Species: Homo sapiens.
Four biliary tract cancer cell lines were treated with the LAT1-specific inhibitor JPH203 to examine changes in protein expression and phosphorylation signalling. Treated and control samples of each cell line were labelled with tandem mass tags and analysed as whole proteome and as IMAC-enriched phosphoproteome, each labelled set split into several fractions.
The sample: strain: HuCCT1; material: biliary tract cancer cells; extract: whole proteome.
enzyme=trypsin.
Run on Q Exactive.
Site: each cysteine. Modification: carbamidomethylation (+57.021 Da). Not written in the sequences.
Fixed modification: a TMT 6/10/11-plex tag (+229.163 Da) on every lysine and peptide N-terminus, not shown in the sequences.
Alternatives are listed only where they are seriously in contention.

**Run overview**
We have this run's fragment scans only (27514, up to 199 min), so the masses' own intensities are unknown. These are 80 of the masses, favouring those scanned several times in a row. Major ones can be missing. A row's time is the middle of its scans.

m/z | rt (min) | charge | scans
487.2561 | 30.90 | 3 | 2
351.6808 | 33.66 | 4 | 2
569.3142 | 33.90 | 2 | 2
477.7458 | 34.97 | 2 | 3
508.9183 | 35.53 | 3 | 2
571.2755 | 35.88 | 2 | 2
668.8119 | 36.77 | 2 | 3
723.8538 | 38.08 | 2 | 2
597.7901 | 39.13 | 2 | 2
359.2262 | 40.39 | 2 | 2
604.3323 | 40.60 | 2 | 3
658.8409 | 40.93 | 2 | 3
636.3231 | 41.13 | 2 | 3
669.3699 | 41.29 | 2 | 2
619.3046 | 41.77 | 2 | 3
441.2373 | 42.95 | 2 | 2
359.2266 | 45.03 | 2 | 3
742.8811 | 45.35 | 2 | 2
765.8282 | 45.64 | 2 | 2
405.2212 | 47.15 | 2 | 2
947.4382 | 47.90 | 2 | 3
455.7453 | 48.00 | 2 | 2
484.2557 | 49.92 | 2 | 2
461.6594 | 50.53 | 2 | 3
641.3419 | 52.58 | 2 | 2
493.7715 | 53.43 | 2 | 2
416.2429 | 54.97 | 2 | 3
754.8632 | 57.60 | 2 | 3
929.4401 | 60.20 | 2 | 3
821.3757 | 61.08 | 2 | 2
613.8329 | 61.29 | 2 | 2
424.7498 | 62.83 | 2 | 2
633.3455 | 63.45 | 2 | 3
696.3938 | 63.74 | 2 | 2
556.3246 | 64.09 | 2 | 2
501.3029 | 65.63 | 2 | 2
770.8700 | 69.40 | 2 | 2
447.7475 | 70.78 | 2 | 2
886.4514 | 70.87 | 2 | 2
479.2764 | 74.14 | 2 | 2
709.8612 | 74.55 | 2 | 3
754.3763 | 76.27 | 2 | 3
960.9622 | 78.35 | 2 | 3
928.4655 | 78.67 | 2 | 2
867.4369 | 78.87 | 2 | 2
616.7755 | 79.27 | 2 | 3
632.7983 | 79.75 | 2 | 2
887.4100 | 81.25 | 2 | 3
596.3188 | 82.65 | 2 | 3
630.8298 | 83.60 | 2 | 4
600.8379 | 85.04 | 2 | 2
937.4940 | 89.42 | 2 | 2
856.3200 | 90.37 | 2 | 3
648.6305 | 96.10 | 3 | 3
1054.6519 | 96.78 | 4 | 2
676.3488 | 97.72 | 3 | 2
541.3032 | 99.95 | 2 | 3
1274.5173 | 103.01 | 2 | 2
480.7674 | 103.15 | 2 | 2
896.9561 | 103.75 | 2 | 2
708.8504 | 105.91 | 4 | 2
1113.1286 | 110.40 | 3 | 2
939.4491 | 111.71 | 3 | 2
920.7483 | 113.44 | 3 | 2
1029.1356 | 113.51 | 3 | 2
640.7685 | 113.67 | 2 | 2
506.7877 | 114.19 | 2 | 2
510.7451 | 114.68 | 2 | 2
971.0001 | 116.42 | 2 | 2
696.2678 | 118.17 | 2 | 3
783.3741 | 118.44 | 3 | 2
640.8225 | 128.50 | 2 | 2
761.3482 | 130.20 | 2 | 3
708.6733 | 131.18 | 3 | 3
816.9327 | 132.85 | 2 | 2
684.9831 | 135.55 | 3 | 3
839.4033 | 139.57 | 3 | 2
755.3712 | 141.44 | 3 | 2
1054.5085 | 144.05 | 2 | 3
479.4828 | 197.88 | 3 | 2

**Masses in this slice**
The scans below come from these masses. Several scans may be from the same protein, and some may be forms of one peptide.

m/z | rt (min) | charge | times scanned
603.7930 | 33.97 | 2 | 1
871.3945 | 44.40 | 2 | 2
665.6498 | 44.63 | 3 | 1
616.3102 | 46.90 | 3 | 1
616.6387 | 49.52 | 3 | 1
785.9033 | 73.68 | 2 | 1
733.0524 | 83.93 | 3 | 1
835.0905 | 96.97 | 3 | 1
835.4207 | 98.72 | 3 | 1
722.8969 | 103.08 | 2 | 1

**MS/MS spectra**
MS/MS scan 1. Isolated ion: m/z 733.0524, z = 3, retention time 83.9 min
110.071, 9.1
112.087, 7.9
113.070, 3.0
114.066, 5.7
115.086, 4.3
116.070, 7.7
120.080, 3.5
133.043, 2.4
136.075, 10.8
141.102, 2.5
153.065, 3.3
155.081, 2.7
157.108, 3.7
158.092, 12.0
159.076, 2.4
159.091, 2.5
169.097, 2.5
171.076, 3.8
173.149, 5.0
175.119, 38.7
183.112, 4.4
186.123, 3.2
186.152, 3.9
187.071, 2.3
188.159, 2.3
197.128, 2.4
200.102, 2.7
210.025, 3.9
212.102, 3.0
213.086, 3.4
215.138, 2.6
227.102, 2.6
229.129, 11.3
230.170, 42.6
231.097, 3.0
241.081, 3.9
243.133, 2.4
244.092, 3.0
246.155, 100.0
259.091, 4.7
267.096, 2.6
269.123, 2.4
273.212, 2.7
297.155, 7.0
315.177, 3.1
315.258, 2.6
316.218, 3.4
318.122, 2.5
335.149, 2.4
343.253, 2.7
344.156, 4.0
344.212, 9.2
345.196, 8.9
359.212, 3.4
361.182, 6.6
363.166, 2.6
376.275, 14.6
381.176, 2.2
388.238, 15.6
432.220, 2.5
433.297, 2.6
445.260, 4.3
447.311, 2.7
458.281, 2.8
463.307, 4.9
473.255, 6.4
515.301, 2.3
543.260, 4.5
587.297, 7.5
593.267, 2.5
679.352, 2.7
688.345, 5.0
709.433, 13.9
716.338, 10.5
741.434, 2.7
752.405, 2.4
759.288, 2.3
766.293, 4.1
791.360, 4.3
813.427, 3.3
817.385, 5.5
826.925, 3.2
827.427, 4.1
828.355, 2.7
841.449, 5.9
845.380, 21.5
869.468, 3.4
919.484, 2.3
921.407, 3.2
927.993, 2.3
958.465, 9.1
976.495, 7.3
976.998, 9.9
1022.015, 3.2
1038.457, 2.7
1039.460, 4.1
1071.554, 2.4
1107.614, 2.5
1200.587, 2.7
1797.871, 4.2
Identified fragments: y(1) (175.119), y(2) (246.155), y(3) (361.182), y(4) (432.220), y(8) (841.449), b(1) (344.212), b(2) (473.255), b(3) (587.297), b(4) (716.338), b(5) (845.380), b(6) (958.465), b(7) (1071.554), b(8) (1200.587), b(12)++ (826.925), b(15)++ (976.495), y(1)-H2O (157.108), y(1)-NH3 (158.092), y(2)-NH3 (229.129), y(3)-NH3 (344.156), b(5)-NH3 (828.355), a(1) (316.218), a(2) (445.260), a(4) (688.345), a(5) (817.385), PA-CO internal (141.102), AN(deam)-CO internal (159.076), PA internal (169.097), AN(deam) internal (187.071), AQ internal (200.102), EI-CO internal (215.138), EE-CO internal (231.097), EE-H2O internal (241.081), EI internal (243.133), EN internal (244.092), EE internal (259.091), PAQ internal (297.155), R-NH3 immonium (112.087), intact tag (230.170), b(12)++ M+1 (827.427), b(15)++ M+1 (976.998)
Best candidate: NENEEILERPAQLAN(deam)AR
Match probability: 90%
Source protein: LIM domain and actin-binding protein 1 (LIMA1, Q9UHB6)

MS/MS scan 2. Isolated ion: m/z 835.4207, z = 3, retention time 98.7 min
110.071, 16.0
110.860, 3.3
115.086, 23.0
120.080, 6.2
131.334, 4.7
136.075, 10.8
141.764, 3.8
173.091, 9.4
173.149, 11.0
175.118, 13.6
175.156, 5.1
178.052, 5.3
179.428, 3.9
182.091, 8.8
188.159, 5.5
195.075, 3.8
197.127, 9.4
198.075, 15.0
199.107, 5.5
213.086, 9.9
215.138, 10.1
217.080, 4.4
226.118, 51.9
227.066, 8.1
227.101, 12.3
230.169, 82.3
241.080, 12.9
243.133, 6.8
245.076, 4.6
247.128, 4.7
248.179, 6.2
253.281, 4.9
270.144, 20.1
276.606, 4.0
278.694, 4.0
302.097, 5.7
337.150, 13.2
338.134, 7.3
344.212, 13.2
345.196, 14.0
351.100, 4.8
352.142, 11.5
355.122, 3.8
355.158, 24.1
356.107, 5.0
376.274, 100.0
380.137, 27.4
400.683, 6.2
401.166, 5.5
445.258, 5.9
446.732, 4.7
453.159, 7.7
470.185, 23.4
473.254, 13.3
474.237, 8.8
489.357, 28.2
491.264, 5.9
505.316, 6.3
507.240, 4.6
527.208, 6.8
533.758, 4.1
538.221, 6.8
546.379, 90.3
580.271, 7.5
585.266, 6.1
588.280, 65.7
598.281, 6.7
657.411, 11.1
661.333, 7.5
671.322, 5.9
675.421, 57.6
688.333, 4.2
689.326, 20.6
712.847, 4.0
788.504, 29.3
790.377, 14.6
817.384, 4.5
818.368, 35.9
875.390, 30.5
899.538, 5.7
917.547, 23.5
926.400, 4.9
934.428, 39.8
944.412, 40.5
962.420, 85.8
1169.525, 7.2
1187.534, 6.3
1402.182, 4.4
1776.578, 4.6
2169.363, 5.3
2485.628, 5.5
Identified fragments: y(1) (376.274), y(2) (489.357), y(3) (546.379), y(4) (675.421), y(5) (788.504), y(6) (917.547), b(1) (344.212), b(2) (473.254), b(3) (588.280), b(4) (689.326), b(5) (818.368), b(6) (875.390), b(7) (962.420), b(9) (1187.534), y(4)-H2O (657.411), y(6)-H2O (899.538), b(4)-H2O (671.322), b(7)-H2O (944.412), b(9)-H2O (1169.525), a(2) (445.258), a(4) (661.333), a(5) (790.377), a(7) (934.428), EL-CO internal (215.138), N(deam)T internal (217.080), PQ internal (226.118), EN(deam)-H2O internal (227.066), EL internal (243.133), EN(deam) internal (245.076), EDG internal (302.097), PQE-H2O internal (337.150), PQE internal (355.158), EDGV internal (401.166), PQED internal (470.185), PQEDG internal (527.208), intact tag (230.169)
Best candidate: NEN(deam)TEGSPQEDGVELEGLK
Match probability: 60%
Also possible: N(deam)ENTEGSPQEDGVELEGLK, 35%
The fragments leave the site open.
Source protein: DNA topoisomerase 2-alpha (TOP2A, P11388)

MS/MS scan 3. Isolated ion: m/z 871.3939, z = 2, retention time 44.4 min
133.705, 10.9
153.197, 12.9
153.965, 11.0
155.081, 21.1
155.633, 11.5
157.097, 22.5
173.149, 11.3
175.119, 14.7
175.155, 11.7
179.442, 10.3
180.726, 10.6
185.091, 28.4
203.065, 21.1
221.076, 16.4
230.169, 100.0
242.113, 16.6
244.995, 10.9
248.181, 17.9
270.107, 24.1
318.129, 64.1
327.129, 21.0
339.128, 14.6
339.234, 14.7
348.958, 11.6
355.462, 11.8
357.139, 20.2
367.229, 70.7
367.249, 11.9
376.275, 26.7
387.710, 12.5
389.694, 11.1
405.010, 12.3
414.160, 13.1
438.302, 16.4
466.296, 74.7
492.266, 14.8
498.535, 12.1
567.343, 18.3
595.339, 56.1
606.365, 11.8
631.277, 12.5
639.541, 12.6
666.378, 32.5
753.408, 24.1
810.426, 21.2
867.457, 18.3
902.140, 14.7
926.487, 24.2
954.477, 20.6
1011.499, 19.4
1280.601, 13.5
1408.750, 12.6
Identified fragments: y(2) (221.076), y(3) (318.129), b(1) (367.229), b(2) (466.296), b(3) (595.339), b(4) (666.378), b(5) (753.408), b(6) (810.426), b(7) (867.457), b(8) (954.477), b(9) (1011.499), b(12) (1280.601), y(2)-H2O (203.065), y(4)-H2O (357.139), a(1) (339.234), a(2) (438.302), a(3) (567.343), a(8) (926.487), GP internal (155.081), PS-CO internal (157.097), PS internal (185.091), SGP internal (242.113), PGD internal (270.107), GPGD internal (327.129), PGDSG internal (414.160), intact tag (230.169)
Best candidate: HVEASGGSGPGDSGPSD
Match probability: 99%
Source protein: Zinc finger CCCH domain-containing protein 4 (ZC3H4, Q9UPT8)

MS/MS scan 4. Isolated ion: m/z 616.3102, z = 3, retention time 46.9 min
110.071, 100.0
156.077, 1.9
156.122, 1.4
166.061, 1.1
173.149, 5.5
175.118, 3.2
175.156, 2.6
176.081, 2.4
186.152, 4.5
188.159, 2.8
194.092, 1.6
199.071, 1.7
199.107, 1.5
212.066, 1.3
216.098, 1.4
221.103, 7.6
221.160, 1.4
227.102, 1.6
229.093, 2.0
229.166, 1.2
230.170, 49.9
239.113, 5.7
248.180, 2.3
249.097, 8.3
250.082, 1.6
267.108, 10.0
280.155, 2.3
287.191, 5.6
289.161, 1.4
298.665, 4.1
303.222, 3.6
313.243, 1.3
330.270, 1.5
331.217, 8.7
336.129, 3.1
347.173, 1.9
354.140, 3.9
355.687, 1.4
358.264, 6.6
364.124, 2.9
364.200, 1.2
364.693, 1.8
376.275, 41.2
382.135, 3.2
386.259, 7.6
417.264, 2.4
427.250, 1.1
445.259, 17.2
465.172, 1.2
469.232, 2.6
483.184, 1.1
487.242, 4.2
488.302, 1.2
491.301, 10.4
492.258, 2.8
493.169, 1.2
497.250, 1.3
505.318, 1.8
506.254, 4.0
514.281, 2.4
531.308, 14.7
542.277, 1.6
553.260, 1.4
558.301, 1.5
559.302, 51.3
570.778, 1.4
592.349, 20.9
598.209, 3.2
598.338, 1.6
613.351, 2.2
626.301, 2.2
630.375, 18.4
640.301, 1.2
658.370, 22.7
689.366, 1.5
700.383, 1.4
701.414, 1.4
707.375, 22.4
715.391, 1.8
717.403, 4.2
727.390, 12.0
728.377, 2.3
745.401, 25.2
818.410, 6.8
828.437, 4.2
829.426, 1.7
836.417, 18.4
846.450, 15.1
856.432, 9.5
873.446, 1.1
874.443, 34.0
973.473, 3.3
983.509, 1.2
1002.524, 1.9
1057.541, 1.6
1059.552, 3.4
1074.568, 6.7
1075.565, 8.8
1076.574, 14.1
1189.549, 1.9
Identified fragments: y(1) (376.275), y(2) (491.301), y(3) (592.349), y(4) (707.375), y(5) (836.417), y(6) (973.473), y(6)++ (487.242), y(8) (1189.549), b(1) (331.217), b(2) (445.259), b(3) (559.302), b(4) (658.370), b(5) (745.401), b(6) (874.443), b(7)++ (506.254), b(8)++ (570.778), y(1)-H2O (358.264), y(4)-H2O (689.366), y(5)-H2O (818.410), b(2)-H2O (427.250), b(3)-NH3 (542.277), b(5)-H2O (727.390), b(5)-NH3 (728.377), b(6)-H2O (856.432), b(7)-H2O++ (497.250), a(1) (303.222), a(2) (417.264), a(3) (531.308), a(4) (630.375), a(5) (717.403), a(6) (846.450), NN internal (229.093), EH-CO internal (239.113), EH-H2O internal (249.097), EH internal (267.108), SEH-H2O internal (336.129), SEH internal (354.140), HED-H2O internal (364.124), HED internal (382.135), SEHE internal (483.184), H immonium (110.071), intact tag (230.170)
Best candidate: TNNVSEHEDTDK
Match probability: 99%
Source protein: Coatomer subunit beta (COPB1, P53618)

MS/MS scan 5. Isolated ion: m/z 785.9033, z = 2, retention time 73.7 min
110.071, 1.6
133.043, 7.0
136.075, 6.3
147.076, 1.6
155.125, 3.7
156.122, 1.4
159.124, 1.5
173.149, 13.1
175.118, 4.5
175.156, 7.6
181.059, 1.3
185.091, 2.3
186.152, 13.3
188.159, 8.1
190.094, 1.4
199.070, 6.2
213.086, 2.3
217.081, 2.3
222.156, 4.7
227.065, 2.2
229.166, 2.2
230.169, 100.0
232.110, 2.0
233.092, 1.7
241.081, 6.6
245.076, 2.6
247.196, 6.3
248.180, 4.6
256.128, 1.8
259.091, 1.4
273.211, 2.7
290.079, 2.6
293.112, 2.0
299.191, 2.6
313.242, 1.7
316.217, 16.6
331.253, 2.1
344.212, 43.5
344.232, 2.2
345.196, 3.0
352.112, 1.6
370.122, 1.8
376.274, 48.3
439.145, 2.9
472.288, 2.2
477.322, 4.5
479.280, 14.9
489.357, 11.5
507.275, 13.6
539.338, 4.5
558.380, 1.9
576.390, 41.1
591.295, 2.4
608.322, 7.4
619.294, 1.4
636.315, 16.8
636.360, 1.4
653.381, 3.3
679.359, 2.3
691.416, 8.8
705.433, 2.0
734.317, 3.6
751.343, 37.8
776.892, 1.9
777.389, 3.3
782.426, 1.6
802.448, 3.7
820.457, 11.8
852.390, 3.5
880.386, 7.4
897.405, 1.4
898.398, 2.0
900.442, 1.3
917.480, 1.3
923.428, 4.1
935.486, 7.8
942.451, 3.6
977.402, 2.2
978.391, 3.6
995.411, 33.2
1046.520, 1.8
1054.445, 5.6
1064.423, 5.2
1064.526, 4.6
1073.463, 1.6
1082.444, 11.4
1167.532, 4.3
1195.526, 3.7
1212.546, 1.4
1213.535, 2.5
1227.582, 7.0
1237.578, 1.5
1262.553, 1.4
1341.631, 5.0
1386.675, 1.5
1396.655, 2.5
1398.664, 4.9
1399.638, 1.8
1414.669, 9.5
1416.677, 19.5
Identified fragments: y(1) (376.274), y(2) (489.357), y(3) (576.390), y(4) (691.416), y(5) (820.457), y(6) (935.486), y(7) (1064.526), y(8) (1227.582), b(1) (344.212), b(2) (507.275), b(3) (636.315), b(4) (751.343), b(5) (880.386), b(6) (995.411), b(7) (1082.444), b(8) (1195.526), y(3)-H2O (558.380), y(5)-H2O (802.448), y(6)-H2O (917.480), y(7)-H2O (1046.520), b(3)-NH3 (619.294), b(4)-NH3 (734.317), b(6)-H2O (977.402), b(6)-NH3 (978.391), b(7)-H2O (1064.423), a(1) (316.217), a(2) (479.280), a(3) (608.322), a(5) (852.390), a(7) (1054.445), a(8) (1167.532), p-H2O++ (776.892), p-NH3++ (777.389), ED-CO internal (217.081), ED-H2O internal (227.065), ED internal (245.076), YE internal (293.112), Y immonium (136.075), intact tag (230.169)
Best candidate: NYEDEDSLK
Match probability: 99%
Source protein: DNA topoisomerase 2-alpha (TOP2A, P11388)

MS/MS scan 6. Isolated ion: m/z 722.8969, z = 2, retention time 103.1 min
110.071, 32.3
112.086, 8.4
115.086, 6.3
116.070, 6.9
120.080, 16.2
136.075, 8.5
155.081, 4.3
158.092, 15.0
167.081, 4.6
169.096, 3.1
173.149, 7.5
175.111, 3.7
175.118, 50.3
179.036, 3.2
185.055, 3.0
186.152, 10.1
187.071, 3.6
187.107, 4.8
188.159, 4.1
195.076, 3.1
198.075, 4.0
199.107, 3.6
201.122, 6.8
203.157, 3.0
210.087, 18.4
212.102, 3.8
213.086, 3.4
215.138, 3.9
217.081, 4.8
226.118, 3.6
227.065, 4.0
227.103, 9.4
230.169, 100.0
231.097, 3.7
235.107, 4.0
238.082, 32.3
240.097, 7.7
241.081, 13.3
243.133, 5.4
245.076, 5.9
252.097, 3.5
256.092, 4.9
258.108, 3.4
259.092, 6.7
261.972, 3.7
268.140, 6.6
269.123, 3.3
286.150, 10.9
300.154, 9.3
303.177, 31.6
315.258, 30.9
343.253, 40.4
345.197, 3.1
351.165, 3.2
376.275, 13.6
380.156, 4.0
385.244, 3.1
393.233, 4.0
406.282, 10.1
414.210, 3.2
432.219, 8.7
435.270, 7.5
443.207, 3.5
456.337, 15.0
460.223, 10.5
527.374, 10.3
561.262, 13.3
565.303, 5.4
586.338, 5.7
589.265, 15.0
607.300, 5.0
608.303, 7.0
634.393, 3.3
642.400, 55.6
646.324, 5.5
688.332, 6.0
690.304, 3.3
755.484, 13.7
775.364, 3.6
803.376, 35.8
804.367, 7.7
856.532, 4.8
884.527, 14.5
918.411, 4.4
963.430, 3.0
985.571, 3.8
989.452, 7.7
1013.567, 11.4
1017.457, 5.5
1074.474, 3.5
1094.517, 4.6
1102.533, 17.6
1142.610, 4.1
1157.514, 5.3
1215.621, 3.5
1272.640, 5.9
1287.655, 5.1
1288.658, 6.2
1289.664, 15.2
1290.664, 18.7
Identified fragments: y(1) (175.118), y(2) (303.177), y(3) (432.219), y(4) (561.262), y(5) (690.304), y(7) (918.411), y(8) (989.452), y(9) (1102.533), b(1) (343.253), b(2) (456.337), b(3) (527.374), b(4) (642.400), b(5) (755.484), b(6) (884.527), b(7) (1013.567), b(8) (1142.610), y(1)-NH3 (158.092), y(2)-NH3 (286.150), y(3)-H2O (414.210), a(1) (315.258), a(6) (856.532), a(7) (985.571), IAD internal (300.154), R-NH3 immonium (112.086), intact tag (230.169)
Best candidate: IIADLEEEQR
Match probability: 99%
Source protein: Utrophin (UTRN, P46939)

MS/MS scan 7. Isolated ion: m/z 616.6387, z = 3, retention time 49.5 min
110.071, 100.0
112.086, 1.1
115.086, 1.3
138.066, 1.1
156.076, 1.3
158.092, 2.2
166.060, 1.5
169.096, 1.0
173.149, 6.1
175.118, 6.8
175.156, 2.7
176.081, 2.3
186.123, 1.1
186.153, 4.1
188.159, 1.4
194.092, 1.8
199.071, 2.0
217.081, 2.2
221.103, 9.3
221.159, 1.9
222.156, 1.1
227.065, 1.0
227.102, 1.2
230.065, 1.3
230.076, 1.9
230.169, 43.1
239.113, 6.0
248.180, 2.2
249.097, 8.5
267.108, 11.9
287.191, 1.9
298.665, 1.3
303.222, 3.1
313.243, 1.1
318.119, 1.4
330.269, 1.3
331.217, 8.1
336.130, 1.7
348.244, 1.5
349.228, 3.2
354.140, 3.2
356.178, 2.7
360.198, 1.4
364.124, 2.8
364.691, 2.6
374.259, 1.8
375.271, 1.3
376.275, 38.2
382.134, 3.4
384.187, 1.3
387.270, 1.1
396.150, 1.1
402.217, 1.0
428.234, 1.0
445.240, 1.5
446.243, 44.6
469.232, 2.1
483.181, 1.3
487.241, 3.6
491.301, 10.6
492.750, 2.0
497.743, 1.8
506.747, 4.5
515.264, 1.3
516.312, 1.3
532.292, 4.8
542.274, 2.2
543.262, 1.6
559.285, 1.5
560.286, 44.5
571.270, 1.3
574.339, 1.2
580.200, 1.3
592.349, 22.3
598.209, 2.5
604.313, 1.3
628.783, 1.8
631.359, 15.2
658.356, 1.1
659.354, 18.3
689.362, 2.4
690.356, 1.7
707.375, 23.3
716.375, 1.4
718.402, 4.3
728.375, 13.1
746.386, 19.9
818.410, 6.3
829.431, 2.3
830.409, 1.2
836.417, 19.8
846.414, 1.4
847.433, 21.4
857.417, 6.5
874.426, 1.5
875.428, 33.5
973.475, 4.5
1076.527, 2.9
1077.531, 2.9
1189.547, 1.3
Relative to scan 4, the neutral mass is about 0.99 Da heavier. The peaks in common include scan 4's y(1), y(2), y(3), y(4), y(5), y(6), y(6)++ and y(8). Moved by the same mass: scan 4's b(2) to 446.243, b(3) to 560.286, b(4) to 659.354, b(5) to 746.386, b(6) to 875.428.
Identified fragments: y(1) (376.275), y(2) (491.301), y(3) (592.349), y(4) (707.375), y(5) (836.417), y(6) (973.475), y(6)++ (487.241), y(8) (1189.547), b(1) (331.217), b(2) (446.243), b(3) (560.286), b(4) (659.354), b(5) (746.386), b(6) (875.428), b(7)++ (506.747), b(8)++ (571.270), b(9)++ (628.783), y(3)-H2O (574.339), y(4)-H2O (689.362), y(5)-H2O (818.410), b(2)-H2O (428.234), b(3)-H2O (542.274), b(3)-NH3 (543.262), b(5)-H2O (728.375), b(6)-H2O (857.417), b(7)-H2O++ (497.743), a(1) (303.222), a(3) (532.292), a(4) (631.359), a(6) (847.433), SE-H2O internal (199.071), SE internal (217.081), N(deam)N internal (230.076), EH-CO internal (239.113), EH-H2O internal (249.097), EH internal (267.108), SEH-H2O internal (336.130), SEH internal (354.140), HED-H2O internal (364.124), HED internal (382.134), EHE internal (396.150), SEHE internal (483.181), H immonium (110.071), intact tag (230.169)
Best candidate: TN(deam)NVSEHEDTDK
Match probability: 98%
Source protein: Coatomer subunit beta (COPB1, P53618)

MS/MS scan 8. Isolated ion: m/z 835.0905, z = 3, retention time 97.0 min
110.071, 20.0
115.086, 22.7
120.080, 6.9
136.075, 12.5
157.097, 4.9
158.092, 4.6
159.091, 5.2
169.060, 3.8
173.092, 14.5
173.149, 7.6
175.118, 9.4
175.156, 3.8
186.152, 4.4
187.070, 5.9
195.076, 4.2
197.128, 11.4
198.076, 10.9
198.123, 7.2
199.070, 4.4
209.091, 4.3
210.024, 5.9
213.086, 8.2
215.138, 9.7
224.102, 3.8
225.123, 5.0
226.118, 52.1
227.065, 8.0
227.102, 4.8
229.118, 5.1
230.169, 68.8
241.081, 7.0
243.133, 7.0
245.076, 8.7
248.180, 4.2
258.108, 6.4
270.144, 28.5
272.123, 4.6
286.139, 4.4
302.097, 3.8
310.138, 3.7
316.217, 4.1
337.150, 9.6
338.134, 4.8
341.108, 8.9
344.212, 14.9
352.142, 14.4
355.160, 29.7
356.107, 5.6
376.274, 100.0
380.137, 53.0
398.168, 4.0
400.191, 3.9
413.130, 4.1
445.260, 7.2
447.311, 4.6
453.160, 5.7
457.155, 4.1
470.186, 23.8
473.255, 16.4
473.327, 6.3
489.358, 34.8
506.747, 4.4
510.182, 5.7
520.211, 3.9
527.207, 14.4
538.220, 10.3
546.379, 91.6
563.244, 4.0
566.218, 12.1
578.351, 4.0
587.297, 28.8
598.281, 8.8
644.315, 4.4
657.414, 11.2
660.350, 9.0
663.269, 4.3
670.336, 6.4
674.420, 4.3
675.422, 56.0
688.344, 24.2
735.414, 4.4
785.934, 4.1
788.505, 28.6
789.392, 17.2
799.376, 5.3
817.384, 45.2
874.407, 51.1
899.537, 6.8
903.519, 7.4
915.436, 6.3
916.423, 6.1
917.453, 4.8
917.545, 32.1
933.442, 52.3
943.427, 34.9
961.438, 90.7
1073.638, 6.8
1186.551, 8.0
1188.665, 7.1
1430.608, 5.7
Identified fragments: y(1) (376.274), y(2) (489.358), y(3) (546.379), y(4) (675.422), y(5) (788.505), y(6) (917.545), y(8) (1073.638), y(9) (1188.665), b(1) (344.212), b(2) (473.255), b(3) (587.297), b(4) (688.344), b(5) (817.384), b(6) (874.407), b(7) (961.438), b(9) (1186.551), b(11) (1430.608), y(4)-H2O (657.414), y(6)-H2O (899.537), b(4)-H2O (670.336), b(5)-H2O (799.376), b(7)-H2O (943.427), a(1) (316.217), a(2) (445.260), a(4) (660.350), a(5) (789.392), a(7) (933.442), GV internal (157.097), EG-H2O internal (169.060), EG internal (187.070), PQ-CO internal (198.123), EL-CO internal (215.138), EL-H2O internal (225.123), PQ internal (226.118), ED-H2O internal (227.065), VE internal (229.118), EL internal (243.133), ED internal (245.076), QE internal (258.108), DGV internal (272.123), GVE internal (286.139), EDG internal (302.097), PQE-H2O internal (337.150), PQE internal (355.160), PQED internal (470.186), PQEDG internal (527.207), intact tag (230.169)
Best candidate: NENTEGSPQEDGVELEGLK
Match probability: 99%
Source protein: DNA topoisomerase 2-alpha (TOP2A, P11388)

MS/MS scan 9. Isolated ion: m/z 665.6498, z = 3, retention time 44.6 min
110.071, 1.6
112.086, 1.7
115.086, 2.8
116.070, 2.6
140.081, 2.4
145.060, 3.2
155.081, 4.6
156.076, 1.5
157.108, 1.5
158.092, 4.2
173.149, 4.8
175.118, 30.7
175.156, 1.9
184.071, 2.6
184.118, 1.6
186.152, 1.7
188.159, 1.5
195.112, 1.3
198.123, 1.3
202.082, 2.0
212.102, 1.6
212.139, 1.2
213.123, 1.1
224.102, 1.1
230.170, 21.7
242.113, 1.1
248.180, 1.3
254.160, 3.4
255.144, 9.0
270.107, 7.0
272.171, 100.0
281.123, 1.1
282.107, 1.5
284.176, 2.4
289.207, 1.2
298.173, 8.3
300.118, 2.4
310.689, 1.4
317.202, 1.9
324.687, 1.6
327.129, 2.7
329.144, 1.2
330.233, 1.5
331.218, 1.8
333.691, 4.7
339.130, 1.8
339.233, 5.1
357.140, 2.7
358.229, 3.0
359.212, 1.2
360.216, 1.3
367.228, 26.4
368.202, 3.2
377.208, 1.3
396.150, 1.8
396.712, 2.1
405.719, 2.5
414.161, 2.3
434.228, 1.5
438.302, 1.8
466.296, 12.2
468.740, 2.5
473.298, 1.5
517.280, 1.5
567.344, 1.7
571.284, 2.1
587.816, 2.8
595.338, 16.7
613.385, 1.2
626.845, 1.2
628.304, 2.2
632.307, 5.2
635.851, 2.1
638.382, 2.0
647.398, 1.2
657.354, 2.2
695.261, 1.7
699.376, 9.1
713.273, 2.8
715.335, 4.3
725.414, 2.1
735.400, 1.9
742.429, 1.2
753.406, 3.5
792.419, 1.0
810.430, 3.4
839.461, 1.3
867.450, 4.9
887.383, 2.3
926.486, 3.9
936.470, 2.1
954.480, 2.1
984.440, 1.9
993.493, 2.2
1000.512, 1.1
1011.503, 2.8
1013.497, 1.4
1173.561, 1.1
Compared with scan 3, the neutral mass is about 253.15 Da heavier. Shared peaks include that scan's b(1), b(2), b(3), b(5), b(6), b(7), b(8) and b(9). Shifted by that mass: that scan's y(3) to 571.284 (y(5) here).
Identified fragments: y(1) (175.118), y(2) (272.171), y(5) (571.284), y(6) (628.304), y(7) (715.335), y(9) (887.383), y(10) (984.440), b(1) (367.228), b(1)++ (184.118), b(2) (466.296), b(3) (595.338), b(3)++ (298.173), b(4)++ (333.691), b(5) (753.406), b(5)++ (377.208), b(6) (810.430), b(6)++ (405.719), b(7) (867.450), b(7)++ (434.228), b(8) (954.480), b(9) (1011.503), y(1)-H2O (157.108), y(1)-NH3 (158.092), y(2)-H2O (254.160), y(2)-NH3 (255.144), b(4)-H2O++ (324.687), b(5)-H2O (735.400), b(5)-H2O++ (368.202), b(6)-H2O (792.419), b(6)-H2O++ (396.712), b(8)-H2O (936.470), b(8)-H2O++ (468.740), b(9)-H2O (993.493), a(1) (339.233), a(2) (438.302), a(3) (567.344), a(5) (725.414), a(7) (839.461), a(8) (926.486), SG internal (145.060), GP internal (155.081), SGG-H2O internal (184.071), SGG internal (202.082), GPG internal (212.102), SGP-H2O internal (224.102), SGP internal (242.113), PGD internal (270.107), PSD-H2O internal (282.107), PSD internal (300.118), GPGD internal (327.129), SGPS internal (329.144), PGDS internal (357.140), PGDSG internal (414.161), H immonium (110.071), R-NH3 immonium (112.086), intact tag (230.170)
Best candidate: HVEASGGSGPGDSGPSDPR
Match probability: 99%
Source protein: Zinc finger CCCH domain-containing protein 4 (ZC3H4, Q9UPT8)

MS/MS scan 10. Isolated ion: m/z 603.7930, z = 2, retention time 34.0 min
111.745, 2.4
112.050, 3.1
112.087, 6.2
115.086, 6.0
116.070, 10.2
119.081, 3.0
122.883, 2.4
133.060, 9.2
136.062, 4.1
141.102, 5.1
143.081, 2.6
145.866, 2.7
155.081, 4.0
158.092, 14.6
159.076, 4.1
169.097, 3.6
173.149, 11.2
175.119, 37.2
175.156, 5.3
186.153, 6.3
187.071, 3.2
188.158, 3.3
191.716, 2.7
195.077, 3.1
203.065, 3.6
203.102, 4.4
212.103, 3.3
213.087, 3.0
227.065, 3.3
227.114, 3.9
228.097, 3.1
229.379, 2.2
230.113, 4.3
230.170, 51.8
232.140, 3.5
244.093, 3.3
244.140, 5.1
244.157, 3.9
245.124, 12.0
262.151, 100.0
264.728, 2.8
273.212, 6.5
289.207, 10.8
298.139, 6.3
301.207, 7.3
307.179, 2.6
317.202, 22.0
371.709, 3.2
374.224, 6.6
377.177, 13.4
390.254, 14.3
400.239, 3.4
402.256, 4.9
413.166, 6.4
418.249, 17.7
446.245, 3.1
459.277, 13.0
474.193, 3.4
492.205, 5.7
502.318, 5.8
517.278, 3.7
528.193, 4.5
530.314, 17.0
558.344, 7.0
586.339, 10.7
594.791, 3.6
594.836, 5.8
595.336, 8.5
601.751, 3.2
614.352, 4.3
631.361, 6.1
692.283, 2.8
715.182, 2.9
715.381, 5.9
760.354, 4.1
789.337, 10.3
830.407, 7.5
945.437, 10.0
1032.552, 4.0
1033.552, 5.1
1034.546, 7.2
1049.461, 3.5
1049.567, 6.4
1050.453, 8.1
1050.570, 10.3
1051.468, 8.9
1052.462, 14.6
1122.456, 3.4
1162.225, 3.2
Identified fragments: y(1) (175.119), y(2) (262.151), y(3) (377.177), y(4) (492.205), y(6) (692.283), y(7) (789.337), b(1) (317.202), b(2) (418.249), b(4) (586.339), b(5) (715.381), b(6) (830.407), b(7) (945.437), y(1)-NH3 (158.092), y(2)-H2O (244.140), y(2)-NH3 (245.124), y(4)-H2O (474.193), b(2)-H2O (400.239), a(1) (289.207), a(2) (390.254), a(4) (558.344), p-H2O++ (594.791), PA-CO internal (141.102), PA internal (169.097), DS internal (203.065), PAE internal (298.139), PAED internal (413.166), PAEDD internal (528.193), R-NH3 immonium (112.087), intact tag (230.170)
Best candidate: STPAEDDSR
Match probability: 99%
Source protein: LIM domain and actin-binding protein 1 (LIMA1, Q9UHB6)

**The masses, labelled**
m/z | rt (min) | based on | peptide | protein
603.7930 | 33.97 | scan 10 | STPAEDDSR | LIMA1
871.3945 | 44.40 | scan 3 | HVEASGGSGPGDSGPSD | ZC3H4
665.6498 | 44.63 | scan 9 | HVEASGGSGPGDSGPSDPR | ZC3H4
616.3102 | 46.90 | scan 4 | TNNVSEHEDTDK | COPB1
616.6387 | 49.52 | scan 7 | TN(deam)NVSEHEDTDK | COPB1
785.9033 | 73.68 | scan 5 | NYEDEDSLK | TOP2A
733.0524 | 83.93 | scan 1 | NENEEILERPAQLAN(deam)AR | LIMA1
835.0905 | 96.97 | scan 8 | NENTEGSPQEDGVELEGLK | TOP2A
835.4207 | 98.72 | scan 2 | NEN(deam)TEGSPQEDGVELEGLK (site uncertain) | TOP2A
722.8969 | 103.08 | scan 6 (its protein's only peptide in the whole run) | IIADLEEEQR | UTRN (rests on one peptide)

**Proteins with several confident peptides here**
- Scans 1 and 10: 2 peptides of LIM domain and actin-binding protein 1 (LIMA1, Q9UHB6). These scans cover residues 336-344 and 469-485 of its 759 residues.
- Scans 2, 5 and 8: 2 peptides of DNA topoisomerase 2-alpha (TOP2A, P11388). These scans cover residues 521-529 and 1241-1259 of its 1531 residues.
- Scans 3 and 9: 2 peptides of Zinc finger CCCH domain-containing protein 4 (ZC3H4, Q9UPT8). These scans cover residues 873-891 of its 1303 residues.